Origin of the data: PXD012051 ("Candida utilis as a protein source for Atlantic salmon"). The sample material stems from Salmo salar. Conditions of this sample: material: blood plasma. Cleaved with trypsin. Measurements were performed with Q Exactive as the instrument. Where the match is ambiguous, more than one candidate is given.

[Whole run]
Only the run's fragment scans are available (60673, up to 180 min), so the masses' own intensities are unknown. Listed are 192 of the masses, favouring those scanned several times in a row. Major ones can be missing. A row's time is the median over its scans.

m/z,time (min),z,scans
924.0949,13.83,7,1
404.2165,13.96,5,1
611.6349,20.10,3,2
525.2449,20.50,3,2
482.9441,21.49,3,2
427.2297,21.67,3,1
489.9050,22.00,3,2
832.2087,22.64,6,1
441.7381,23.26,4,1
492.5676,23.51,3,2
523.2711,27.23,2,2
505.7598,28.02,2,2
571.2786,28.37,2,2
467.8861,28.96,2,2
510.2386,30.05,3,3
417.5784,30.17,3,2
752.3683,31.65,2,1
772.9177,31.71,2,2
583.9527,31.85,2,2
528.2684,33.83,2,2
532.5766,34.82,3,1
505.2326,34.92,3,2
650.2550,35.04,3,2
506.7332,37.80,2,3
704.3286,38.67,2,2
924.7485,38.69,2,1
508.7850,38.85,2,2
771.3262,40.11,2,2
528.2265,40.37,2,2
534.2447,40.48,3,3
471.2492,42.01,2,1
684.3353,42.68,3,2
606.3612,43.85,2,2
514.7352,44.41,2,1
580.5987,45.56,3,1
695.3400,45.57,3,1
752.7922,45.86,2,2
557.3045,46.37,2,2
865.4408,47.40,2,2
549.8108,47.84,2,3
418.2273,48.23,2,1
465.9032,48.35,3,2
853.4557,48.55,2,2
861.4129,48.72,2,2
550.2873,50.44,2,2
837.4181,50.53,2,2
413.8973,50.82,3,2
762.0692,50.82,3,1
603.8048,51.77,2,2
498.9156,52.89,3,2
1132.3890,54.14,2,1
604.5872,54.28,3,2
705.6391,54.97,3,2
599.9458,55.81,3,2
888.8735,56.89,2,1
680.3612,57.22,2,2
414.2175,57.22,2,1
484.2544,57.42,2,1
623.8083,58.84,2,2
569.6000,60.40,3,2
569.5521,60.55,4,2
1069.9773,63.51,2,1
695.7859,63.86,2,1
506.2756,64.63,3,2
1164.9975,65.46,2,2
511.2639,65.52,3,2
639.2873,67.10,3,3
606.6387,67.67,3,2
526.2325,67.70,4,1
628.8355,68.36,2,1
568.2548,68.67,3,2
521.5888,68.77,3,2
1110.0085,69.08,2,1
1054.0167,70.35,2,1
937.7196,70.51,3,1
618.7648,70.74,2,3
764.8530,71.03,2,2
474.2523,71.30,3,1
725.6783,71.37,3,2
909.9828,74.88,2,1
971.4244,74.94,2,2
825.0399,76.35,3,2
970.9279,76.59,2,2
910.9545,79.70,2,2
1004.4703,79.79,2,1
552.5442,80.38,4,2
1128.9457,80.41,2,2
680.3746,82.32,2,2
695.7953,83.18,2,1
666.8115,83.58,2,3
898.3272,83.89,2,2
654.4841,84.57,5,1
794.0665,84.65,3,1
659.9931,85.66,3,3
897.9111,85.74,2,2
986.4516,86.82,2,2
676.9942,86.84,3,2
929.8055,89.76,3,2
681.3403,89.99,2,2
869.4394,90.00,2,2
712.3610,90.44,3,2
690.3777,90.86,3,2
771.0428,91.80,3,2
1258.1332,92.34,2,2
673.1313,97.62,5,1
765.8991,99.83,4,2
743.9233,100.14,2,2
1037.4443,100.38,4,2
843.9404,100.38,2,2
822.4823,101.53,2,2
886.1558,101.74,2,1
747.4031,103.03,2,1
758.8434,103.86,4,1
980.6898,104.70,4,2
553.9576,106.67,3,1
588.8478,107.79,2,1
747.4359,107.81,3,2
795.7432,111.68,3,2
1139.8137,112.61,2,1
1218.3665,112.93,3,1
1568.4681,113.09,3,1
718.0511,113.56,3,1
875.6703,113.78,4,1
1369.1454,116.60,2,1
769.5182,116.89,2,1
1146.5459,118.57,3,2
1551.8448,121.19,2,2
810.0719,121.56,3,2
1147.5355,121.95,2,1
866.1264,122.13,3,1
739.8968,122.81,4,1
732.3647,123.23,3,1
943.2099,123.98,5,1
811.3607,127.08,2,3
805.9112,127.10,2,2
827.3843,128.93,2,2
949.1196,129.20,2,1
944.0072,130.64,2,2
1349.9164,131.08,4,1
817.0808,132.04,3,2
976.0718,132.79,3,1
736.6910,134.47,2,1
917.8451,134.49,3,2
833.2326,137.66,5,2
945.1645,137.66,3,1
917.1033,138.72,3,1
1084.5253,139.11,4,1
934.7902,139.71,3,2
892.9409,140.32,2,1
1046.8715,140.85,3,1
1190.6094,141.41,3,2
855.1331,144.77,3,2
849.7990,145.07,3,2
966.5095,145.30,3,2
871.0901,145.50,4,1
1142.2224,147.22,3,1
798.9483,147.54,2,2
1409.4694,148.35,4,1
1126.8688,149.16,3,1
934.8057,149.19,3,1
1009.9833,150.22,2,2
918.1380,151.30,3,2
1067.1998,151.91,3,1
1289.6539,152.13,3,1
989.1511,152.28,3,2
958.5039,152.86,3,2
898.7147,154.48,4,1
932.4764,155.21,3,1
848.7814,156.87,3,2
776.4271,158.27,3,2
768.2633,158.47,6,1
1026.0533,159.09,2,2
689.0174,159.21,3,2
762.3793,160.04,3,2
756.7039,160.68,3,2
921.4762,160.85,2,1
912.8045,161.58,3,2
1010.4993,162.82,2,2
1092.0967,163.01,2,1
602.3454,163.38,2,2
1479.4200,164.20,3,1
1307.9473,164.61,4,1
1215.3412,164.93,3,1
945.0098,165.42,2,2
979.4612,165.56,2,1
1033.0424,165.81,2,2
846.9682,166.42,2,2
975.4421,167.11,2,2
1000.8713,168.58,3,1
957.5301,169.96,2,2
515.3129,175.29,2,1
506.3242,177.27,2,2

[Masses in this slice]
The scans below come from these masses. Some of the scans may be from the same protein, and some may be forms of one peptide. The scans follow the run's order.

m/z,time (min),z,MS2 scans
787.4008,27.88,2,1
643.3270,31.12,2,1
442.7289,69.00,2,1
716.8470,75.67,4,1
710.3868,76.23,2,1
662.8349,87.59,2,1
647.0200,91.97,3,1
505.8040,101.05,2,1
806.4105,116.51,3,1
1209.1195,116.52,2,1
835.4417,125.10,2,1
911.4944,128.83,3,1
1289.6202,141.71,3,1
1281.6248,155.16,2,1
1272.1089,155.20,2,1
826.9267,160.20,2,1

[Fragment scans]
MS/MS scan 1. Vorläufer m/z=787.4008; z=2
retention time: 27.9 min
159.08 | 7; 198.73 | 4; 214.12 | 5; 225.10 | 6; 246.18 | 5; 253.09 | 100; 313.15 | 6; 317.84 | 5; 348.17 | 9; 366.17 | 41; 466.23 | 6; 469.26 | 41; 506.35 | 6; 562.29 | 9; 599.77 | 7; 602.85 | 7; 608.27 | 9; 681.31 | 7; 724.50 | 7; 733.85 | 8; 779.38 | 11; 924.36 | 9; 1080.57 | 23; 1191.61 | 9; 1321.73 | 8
Best candidate: DHLQGGGGSDKYVIK (90%)
Source protein: Uncharacterized protein (LOC106570873, A0ABM3CXL7)
Marked peaks: 225.10: a2, 253.09: b2, 348.17: b3-H2O, 366.17: b3, 599.77: b12-NH3++, 608.27: b6, 924.36: b10, 1080.57: y11, 1191.61: y12-NH3, 1321.73: y13

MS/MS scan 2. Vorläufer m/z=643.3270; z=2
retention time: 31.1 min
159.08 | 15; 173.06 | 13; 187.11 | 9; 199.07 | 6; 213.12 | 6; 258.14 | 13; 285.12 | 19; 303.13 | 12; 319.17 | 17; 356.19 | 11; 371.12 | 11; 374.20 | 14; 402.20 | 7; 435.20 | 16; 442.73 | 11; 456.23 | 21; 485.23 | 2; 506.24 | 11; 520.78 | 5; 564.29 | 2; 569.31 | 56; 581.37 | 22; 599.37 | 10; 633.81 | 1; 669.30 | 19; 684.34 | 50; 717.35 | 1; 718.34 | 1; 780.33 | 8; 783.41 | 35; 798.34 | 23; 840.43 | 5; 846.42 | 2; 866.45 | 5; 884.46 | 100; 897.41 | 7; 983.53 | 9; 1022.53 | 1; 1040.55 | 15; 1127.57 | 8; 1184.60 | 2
Best candidate: TGSGVTVDLHSGR (99%)
Source protein: Uncharacterized protein (LOC106570873, A0ABM3CXL7)
Marked peaks: 159.08: b2, 258.14: int GVT, 285.12: b4-H2O, 303.13: b4, 319.17: y3, 374.20: a5, 402.20: b5, 442.73: y8++, 456.23: y4, 485.23: b6-H2O, 520.78: y10++, 564.29: y11++, 569.31: y5, 684.34: y6, 783.41: y7, 866.45: y8-H2O, 884.46: y8, 983.53: y9, 1022.53: y10-H2O, 1040.55: y10, 1127.57: y11, 1184.60: y12

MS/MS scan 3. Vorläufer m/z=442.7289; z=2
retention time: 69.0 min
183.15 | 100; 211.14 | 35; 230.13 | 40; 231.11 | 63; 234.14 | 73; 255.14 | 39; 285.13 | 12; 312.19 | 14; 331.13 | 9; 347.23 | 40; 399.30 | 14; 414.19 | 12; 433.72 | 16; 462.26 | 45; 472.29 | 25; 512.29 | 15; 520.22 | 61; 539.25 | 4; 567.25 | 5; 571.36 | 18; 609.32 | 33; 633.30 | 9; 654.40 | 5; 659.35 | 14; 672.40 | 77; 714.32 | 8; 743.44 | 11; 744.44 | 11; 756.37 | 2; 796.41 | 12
Best candidate: QFFDLSK (90%)
Source protein: Uncharacterized protein (LOC106570873, A0ABM3CXL7)
Marked peaks: 234.14: y2, 347.23: y3, 433.72: precursor-H2O++, 462.26: y4, 520.22: b4-H2O, 609.32: y5, 633.30: b5-H2O

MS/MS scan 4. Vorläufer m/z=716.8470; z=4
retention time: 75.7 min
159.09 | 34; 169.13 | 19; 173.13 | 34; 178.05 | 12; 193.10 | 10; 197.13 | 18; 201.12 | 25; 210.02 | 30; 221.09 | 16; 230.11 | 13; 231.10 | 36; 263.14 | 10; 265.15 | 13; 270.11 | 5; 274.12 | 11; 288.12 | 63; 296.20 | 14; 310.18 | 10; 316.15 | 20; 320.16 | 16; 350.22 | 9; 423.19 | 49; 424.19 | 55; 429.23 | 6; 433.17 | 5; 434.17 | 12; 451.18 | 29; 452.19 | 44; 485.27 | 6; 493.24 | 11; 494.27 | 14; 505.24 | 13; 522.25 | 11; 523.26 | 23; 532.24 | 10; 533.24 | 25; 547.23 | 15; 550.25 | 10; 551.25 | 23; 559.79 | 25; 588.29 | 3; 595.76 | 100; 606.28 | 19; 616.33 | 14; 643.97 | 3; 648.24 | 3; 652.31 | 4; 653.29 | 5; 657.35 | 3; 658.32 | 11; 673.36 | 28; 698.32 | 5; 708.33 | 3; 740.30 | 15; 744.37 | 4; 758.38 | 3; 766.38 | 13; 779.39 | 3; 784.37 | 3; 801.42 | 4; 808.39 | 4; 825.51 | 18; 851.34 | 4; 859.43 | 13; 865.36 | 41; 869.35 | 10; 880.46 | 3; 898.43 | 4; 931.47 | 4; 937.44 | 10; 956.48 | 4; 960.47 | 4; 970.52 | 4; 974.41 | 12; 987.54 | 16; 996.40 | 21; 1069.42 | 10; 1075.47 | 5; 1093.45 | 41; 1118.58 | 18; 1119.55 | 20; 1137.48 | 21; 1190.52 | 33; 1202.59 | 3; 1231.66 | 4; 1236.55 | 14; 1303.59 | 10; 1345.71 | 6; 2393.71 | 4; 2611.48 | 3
Best candidate: VLHVTHNSVMINWAAPPMGSDTNSER isolated at M+1 (90%)
Source protein: Uncharacterized protein (LOC106570873, A0ABM3CXL7)
Marked peaks: 159.09: imm. W, 350.22: b3, 485.27: b9-H2O++, 494.27: b9++, 505.24: y4, 547.23: y10++, 559.79: b10++, 595.76: y11++, 606.28: y5, 616.33: b11++, 673.36: b12++, 865.36: y8, 970.52: b9-NH3, 987.54: b9, 996.40: y9, 1093.45: y10, 1118.58: b10, 1190.52: y11, 1231.66: b11, 1345.71: b12

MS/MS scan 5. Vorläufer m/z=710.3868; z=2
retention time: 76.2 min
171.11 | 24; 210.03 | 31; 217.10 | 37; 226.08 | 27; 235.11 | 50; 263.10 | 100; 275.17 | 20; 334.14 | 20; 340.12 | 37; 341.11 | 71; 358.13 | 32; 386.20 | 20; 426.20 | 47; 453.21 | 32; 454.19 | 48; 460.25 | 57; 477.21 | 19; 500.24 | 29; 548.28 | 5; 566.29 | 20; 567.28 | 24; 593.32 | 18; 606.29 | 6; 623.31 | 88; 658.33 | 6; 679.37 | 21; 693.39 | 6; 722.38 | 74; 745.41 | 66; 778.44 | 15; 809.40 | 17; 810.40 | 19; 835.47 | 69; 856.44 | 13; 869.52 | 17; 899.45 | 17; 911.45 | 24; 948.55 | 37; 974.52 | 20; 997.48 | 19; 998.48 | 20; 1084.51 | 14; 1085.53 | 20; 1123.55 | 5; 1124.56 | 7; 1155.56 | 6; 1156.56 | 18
Best candidate: QNDLLLVYGQQK isolated at M+1 (99%)
Source protein: Uncharacterized protein (LOC106570873, A0ABM3CXL7)
Marked peaks: 226.08: b2-NH3, 275.17: y2, 340.12: b3-H2O, 341.11: b3-NH3, 358.13: b3, 386.20: y3-NH3, 453.21: b4-H2O, 454.19: b4-NH3, 460.25: y4, 477.21: int YGQQ, 566.29: b5-H2O, 567.28: b5-NH3, 606.29: y5-NH3, 623.31: y5, 679.37: b6-H2O, 722.38: y6, 778.44: b7-H2O, 835.47: y7, 948.55: y8

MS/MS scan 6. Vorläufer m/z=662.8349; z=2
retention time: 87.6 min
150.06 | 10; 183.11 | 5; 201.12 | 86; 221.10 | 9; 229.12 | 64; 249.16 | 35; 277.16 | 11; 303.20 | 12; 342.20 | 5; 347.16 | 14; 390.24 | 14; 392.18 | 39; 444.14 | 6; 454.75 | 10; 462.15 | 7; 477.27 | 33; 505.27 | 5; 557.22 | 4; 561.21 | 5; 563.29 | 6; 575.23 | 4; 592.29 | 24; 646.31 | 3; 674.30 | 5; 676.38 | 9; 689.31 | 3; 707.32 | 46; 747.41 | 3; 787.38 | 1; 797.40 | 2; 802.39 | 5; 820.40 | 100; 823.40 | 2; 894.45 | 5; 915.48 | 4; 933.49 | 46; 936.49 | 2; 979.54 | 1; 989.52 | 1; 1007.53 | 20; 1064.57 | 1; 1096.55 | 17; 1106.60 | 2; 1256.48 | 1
Best candidate: DLYILDDSSGVK (99%)
Source protein: Uncharacterized protein (LOC106570873, A0ABM3CXL7)
Marked peaks: 201.12: a2, 229.12: b2, 249.16: int LY-CO, 277.16: int LY, 303.20: y3, 342.20: int ILD, 390.24: y4, 392.18: b3, 477.27: y5, 505.27: b4, 592.29: y6, 689.31: y7-H2O, 707.32: y7, 802.39: y8-H2O, 820.40: y8, 915.48: y9-H2O, 933.49: y9, 1096.55: y10

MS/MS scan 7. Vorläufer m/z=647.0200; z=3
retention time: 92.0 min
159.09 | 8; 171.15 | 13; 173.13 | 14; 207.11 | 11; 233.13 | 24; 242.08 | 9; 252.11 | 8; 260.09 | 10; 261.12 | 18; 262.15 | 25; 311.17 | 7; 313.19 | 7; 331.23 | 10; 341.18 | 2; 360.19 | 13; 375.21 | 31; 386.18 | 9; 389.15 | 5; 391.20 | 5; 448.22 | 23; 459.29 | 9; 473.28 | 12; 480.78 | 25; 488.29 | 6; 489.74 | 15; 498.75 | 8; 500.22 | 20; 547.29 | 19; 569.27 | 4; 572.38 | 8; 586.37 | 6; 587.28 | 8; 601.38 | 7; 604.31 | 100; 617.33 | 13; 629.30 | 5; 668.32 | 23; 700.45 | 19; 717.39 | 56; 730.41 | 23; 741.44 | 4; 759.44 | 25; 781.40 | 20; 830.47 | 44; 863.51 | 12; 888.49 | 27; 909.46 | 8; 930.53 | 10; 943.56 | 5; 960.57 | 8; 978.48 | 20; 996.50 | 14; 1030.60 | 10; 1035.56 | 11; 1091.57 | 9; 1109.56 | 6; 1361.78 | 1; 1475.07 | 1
Best candidate: TFHNPAIQSIILGVGESR (99%)
Source protein: Uncharacterized protein (LOC106570873, A0ABM3CXL7)
Marked peaks: 252.11: int HN, 262.15: y2, 313.19: int AIQ, 386.18: b3, 391.20: y3, 448.22: y4, 489.74: b9-H2O++, 498.75: b9++, 500.22: b4, 547.29: y5, 587.28: y6-NH3, 604.31: y6, 668.32: b6, 717.39: y7, 781.40: b7, 830.47: y8, 909.46: b8, 943.56: y9, 978.48: b9-H2O, 996.50: b9, 1030.60: y10, 1091.57: b10-H2O, 1109.56: b10

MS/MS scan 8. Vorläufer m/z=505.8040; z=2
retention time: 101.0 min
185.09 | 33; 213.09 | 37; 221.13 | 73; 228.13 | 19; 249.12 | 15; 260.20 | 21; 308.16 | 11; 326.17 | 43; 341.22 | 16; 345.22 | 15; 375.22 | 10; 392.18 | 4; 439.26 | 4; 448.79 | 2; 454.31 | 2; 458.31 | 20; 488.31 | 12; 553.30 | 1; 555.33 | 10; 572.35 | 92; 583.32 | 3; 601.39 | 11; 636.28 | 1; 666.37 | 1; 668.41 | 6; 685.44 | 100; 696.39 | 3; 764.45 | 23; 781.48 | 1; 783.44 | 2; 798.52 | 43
Best candidate: DPLLNLIGR (99%)
Source protein: Uncharacterized protein (LOC106570873, A0ABM3CXL7)
Marked peaks: 185.09: a2, 213.09: b2, 228.13: int LN, 308.16: b3-H2O, 326.17: b3, 341.22: int LLN, 345.22: y3, 439.26: b4, 458.31: y4, 553.30: b5, 555.33: y5-NH3, 572.35: y5, 668.41: y6-NH3, 685.44: y6, 798.52: y7

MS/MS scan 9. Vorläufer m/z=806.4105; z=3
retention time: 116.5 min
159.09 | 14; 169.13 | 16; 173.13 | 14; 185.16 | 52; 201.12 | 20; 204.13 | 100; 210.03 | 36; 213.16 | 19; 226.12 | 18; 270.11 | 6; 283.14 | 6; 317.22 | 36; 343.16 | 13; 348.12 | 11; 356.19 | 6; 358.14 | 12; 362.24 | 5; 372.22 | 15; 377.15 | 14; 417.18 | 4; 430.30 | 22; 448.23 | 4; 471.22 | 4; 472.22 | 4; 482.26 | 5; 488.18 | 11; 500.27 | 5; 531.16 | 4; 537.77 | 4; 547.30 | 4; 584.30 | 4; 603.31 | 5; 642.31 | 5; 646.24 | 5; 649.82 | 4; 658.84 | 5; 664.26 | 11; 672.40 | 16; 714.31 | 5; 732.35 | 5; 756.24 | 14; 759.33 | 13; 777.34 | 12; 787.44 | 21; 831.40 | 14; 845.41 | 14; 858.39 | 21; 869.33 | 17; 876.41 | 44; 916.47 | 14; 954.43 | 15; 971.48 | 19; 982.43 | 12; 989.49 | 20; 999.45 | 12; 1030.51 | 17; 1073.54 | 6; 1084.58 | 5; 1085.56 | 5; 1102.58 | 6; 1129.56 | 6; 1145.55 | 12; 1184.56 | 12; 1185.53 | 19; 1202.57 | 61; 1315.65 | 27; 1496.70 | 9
Best candidate: VIGTEFNDLLIGDNEDNQLIGK (99%)
Source protein: Uncharacterized protein (LOC106570873, A0ABM3CXL7)
Marked peaks: 185.16: a2, 204.13: y2, 213.16: b2, 317.22: y3, 343.16: int NDL, 356.19: int NQL, 358.14: int DNQ, 377.15: int FND, 430.30: y4, 471.22: int DNQL, 482.26: b5-H2O, 500.27: b5, 649.82: y12-NH3++, 672.40: y6, 787.44: y7, 858.39: b8-H2O, 876.41: b8, 916.47: y8, 971.48: b9-H2O, 989.49: b9, 1030.51: y9, 1084.58: b10-H2O, 1085.56: b10-NH3, 1102.58: b10, 1145.55: y10, 1184.56: y11-H2O, 1185.53: y11-NH3, 1202.57: y11, 1315.65: y12

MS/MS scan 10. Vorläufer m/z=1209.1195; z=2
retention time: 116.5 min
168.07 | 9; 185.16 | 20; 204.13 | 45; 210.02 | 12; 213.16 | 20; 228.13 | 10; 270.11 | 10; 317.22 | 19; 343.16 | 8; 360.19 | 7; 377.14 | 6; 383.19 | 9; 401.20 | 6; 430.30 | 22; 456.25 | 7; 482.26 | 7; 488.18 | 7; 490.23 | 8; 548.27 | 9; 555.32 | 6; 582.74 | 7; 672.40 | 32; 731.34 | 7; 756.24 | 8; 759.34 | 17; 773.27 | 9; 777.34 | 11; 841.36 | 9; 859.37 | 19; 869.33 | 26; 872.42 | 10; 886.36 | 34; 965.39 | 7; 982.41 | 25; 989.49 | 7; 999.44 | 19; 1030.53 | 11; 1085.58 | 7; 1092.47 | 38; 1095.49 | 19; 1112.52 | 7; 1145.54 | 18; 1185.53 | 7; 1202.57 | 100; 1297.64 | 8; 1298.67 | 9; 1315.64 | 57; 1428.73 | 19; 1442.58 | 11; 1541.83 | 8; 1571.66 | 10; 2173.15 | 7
The same neutral mass as scan 9, at another charge and at about the same time. Recurring here: scan 9's y2, y3, y4, y6, y9, y10, y11 and y12.
Best candidate: VIGTEFNDLLIGDNEDNQLIGK (99%)
Source protein: Uncharacterized protein (LOC106570873, A0ABM3CXL7)
Marked peaks: 185.16: a2, 204.13: y2, 213.16: b2, 317.22: y3, 343.16: int NDL, 377.14: int FND, 401.20: int IGTE, 430.30: y4, 482.26: b5-H2O, 490.23: int FNDL, 672.40: y6, 859.37: b8-NH3, 989.49: b9, 1030.53: y9, 1145.54: y10, 1185.53: y11-NH3, 1202.57: y11, 1297.64: y12-H2O, 1315.64: y12, 1428.73: y13, 1541.83: y14

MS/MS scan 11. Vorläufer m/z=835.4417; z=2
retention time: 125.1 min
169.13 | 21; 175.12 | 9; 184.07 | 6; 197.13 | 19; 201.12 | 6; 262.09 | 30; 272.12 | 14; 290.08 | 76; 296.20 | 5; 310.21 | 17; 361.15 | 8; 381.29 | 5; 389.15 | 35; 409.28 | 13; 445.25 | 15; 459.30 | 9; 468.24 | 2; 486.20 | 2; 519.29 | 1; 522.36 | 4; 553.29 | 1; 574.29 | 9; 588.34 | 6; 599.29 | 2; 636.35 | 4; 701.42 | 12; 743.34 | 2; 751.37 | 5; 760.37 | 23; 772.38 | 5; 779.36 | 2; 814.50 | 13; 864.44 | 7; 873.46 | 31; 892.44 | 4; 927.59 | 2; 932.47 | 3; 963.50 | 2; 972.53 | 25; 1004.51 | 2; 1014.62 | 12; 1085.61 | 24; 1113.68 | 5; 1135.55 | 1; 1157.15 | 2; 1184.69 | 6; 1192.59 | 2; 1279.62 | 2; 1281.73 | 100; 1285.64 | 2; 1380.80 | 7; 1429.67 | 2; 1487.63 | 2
Best candidate: C(cam)EVPVLVLWEAAQR (99%)
Source protein: Uncharacterized protein (LOC106570873, A0ABM3CXL7)
Marked peaks: 169.13: int VP-CO, 175.12: y1, 197.13: int VP, 262.09: a2, 272.12: int EAA, 290.08: b2, 296.20: int VPV, 310.21: int PVL, 361.15: a3, 389.15: b3, 409.28: int VPVL, 445.25: y4, 486.20: b4, 522.36: int PVLVL, 574.29: y5, 743.34: y6-NH3, 760.37: y6, 873.46: y7, 972.53: y8, 1085.61: y9, 1184.69: y10, 1281.73: y11, 1380.80: y12

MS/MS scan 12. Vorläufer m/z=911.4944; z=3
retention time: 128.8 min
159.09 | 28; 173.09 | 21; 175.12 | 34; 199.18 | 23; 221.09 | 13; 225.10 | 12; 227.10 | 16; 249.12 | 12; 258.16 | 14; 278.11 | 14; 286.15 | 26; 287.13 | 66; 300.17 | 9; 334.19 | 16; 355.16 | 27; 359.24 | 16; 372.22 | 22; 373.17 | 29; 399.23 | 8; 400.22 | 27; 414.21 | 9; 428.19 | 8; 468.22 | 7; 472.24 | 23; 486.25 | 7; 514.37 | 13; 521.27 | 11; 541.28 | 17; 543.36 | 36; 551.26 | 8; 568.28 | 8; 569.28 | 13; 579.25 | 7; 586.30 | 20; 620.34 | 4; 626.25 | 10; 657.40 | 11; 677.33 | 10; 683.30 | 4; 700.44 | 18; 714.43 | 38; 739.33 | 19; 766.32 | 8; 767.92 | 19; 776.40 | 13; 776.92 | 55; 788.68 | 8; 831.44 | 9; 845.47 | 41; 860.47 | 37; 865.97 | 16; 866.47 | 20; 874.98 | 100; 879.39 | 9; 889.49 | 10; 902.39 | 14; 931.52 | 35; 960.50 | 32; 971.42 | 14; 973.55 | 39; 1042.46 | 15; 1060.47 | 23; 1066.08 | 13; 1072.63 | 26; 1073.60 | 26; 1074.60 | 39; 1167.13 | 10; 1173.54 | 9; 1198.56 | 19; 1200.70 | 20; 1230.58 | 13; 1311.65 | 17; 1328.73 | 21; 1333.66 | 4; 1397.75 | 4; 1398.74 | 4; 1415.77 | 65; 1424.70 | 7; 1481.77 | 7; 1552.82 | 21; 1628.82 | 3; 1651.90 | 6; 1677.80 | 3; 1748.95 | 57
Best candidate: TANLWWVIPVHSQQVIC(cam)GELLLR (99%)
Source protein: Uncharacterized protein (LOC106570873, A0ABM3CXL7)
Marked peaks: 159.09: imm. W, 173.09: b2, 175.12: y1, 225.10: int HS, 258.16: int WV-CO, 286.15: int WV, 287.13: b3, 300.17: int LW, 334.19: int PVH, 372.22: a4, 373.17: int WW, 400.22: b4, 414.21: int NLW, 472.24: int WWV, 486.25: int LWW, 514.37: y4, 568.28: b5-H2O, 586.30: b5, 677.33: int PVHSQQ, 700.44: y6, 767.92: y13-H2O++, 776.92: y13++, 860.47: y7, 865.97: y15-H2O++, 866.47: y15-NH3++, 874.98: y15++, 931.52: y16++, 973.55: y8, 1072.63: y9, 1167.13: y19++, 1328.73: y11, 1397.75: y12-H2O, 1398.74: y12-NH3, 1415.77: y12, 1552.82: y13, 1651.90: y14, 1748.95: y15

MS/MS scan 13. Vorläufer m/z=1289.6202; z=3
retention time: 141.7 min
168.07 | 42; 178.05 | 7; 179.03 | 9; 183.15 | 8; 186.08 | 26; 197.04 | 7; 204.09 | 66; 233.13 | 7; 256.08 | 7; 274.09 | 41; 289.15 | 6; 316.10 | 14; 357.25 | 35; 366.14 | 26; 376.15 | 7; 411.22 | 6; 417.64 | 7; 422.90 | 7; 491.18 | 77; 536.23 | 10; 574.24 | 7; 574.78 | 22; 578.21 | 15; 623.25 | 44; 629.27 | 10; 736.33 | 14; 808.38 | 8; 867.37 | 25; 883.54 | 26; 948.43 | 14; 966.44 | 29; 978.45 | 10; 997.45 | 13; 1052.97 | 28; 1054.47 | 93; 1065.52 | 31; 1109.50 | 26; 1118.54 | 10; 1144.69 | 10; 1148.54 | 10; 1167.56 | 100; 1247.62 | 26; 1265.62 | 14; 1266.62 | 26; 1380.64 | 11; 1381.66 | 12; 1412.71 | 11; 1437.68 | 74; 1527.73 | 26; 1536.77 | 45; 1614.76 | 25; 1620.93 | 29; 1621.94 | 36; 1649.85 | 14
Best candidate: TDQHFHTVVTVFDSPYDDIIVGNVLGNFLSC(cam)SGGR (99%)
Source protein: Uncharacterized protein (LOC106570873, A0ABM3CXL7)
Marked peaks: 376.15: int PYD, 491.18: int PYDD, 536.23: y5, 574.78: b10-H2O++, 623.25: y6, 629.27: b5, 736.33: y7, 867.37: b7, 948.43: b8-H2O, 966.44: b8, 997.45: y9, 1052.97: b18++, 1054.47: y10, 1065.52: b9, 1109.50: b19++, 1118.54: y21-NH3++, 1148.54: b10-H2O, 1167.56: y11, 1247.62: b11-H2O, 1265.62: b11, 1266.62: y12, 1412.71: b12, 1437.68: y14, 1527.73: b13, 1536.77: y15, 1614.76: b14, 1649.85: y16

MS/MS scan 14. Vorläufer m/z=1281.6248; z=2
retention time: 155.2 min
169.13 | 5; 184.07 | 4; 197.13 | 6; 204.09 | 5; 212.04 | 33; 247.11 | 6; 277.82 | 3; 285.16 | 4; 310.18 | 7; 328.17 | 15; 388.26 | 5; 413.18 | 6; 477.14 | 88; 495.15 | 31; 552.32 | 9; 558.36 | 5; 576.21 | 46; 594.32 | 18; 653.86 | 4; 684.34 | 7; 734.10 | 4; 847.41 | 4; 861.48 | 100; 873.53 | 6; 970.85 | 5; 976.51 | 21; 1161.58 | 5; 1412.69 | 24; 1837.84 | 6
Best candidate: C(cam)SYTVIGNSLDNFIDPGIGNIYK isolated at M+2 (55%)
Source protein: Uncharacterized protein (LOC106570873, A0ABM3CXL7), if the peptide is right
Marked peaks: 285.16: int IGN, 310.18: y2, 552.32: int PGIGNI, 594.32: y5, 861.48: y8, 976.51: y9

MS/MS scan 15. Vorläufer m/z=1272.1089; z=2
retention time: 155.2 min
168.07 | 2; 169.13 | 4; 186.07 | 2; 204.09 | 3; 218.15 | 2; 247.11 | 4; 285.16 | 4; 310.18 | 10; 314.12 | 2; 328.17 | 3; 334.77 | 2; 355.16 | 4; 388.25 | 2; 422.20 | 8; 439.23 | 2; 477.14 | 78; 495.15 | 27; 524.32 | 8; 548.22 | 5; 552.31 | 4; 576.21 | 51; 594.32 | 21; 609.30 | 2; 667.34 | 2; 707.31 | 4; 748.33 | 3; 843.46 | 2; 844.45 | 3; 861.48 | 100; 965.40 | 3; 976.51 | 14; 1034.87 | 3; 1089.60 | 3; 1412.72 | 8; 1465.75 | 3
Best candidate: C(pyrocam)SYTVIGNSLDNFIDPGIGNIYK (35%)
Source protein: Uncharacterized protein (LOC106570873, A0ABM3CXL7), if the peptide is right
Marked peaks: 285.16: int IGN, 310.18: y2, 439.23: int PGIGN, 477.14: b4-H2O, 495.15: b4, 552.31: int PGIGNI, 576.21: b5-H2O, 594.32: y5, 667.34: y12-NH3++, 707.31: b6, 844.45: y8-NH3, 861.48: y8, 965.40: b9, 976.51: y9, 1089.60: y10

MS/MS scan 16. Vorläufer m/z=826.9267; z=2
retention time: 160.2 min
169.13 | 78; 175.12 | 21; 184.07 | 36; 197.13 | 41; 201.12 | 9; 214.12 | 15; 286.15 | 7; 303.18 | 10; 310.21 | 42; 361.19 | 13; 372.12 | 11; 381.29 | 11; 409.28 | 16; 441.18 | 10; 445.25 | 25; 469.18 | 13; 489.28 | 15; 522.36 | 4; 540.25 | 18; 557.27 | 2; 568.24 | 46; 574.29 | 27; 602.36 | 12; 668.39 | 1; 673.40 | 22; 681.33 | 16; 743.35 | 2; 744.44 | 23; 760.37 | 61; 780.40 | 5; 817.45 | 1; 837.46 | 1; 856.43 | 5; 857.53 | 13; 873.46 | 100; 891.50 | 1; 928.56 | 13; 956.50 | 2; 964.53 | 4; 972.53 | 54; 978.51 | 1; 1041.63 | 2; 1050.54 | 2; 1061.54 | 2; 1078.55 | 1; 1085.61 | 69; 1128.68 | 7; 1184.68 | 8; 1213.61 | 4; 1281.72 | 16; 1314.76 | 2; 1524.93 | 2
Against scan 11, the neutral mass is about 17.03 Da lighter. Shared peaks include that scan's y4, y5, y6, y7, y8, y9, y10 and y11. Shifted by that mass: scan 11's b3 to 372.12, b4 to 469.18.
Best candidate: C(pyrocam)EVPVLVLWEAAQR (70%)
Source protein: Uncharacterized protein (LOC106570873, A0ABM3CXL7), if the peptide is right
Marked peaks: 169.13: int VP-CO, 175.12: y1, 197.13: int VP, 286.15: y2-NH3, 303.18: y2, 310.21: int PVL, 372.12: b3, 409.28: int VPVL, 441.18: a4, 445.25: y4, 469.18: b4, 522.36: int PVLVL, 540.25: a5, 557.27: y5-NH3, 568.24: b5, 574.29: y5, 681.33: b6, 743.35: y6-NH3, 760.37: y6, 780.40: b7, 856.43: y7-NH3, 873.46: y7, 972.53: y8, 1061.54: b9-H2O, 1085.61: y9, 1184.68: y10, 1281.72: y11

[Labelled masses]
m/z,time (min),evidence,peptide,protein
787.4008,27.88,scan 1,DHLQGGGGSDKYVIK,Uncharacterized protein (A0ABM3CXL7)
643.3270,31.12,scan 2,TGSGVTVDLHSGR,Uncharacterized protein (A0ABM3CXL7)
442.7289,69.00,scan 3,QFFDLSK,Uncharacterized protein (A0ABM3CXL7)
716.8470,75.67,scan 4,VLHVTHNSVMINWAAPPMGSDTNSER isolated at M+1,Uncharacterized protein (A0ABM3CXL7)
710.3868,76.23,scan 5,QNDLLLVYGQQK isolated at M+1,Uncharacterized protein (A0ABM3CXL7)
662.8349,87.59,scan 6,DLYILDDSSGVK,Uncharacterized protein (A0ABM3CXL7)
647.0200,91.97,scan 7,TFHNPAIQSIILGVGESR,Uncharacterized protein (A0ABM3CXL7)
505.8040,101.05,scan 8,DPLLNLIGR,Uncharacterized protein (A0ABM3CXL7)
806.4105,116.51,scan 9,VIGTEFNDLLIGDNEDNQLIGK,Uncharacterized protein (A0ABM3CXL7)
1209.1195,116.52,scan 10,VIGTEFNDLLIGDNEDNQLIGK,Uncharacterized protein (A0ABM3CXL7)
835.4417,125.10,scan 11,C(cam)EVPVLVLWEAAQR,Uncharacterized protein (A0ABM3CXL7)
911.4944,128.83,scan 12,TANLWWVIPVHSQQVIC(cam)GELLLR,Uncharacterized protein (A0ABM3CXL7)
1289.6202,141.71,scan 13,TDQHFHTVVTVFDSPYDDIIVGNVLGNFLSC(cam)SGGR,Uncharacterized protein (A0ABM3CXL7)
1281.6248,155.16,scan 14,C(cam)SYTVIGNSLDNFIDPGIGNIYK isolated at M+2 (uncertain),"Uncharacterized protein (A0ABM3CXL7), if the peptide is right"
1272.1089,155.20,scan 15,C(pyrocam)SYTVIGNSLDNFIDPGIGNIYK (only a guess),"Uncharacterized protein (A0ABM3CXL7), if the peptide is right"
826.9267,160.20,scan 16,C(pyrocam)EVPVLVLWEAAQR (uncertain),"Uncharacterized protein (A0ABM3CXL7), if the peptide is right"

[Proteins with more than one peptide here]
- Scans 1, 2, 3, 4, 5, 6, 7, 8, 9, 10, 11, 12 and 13: 12 peptides of Uncharacterized protein (LOC106570873, A0ABM3CXL7). These scans cover residues 696-713, 721-743, 861-872, 1094-1143, 1245-1251, 1521-1533, 1550-1571, 1593-1604, 1645-1653, 1780-1793 and 1804-1829 of its 2626 residues. Scans 14, 15 and 16 may belong here too.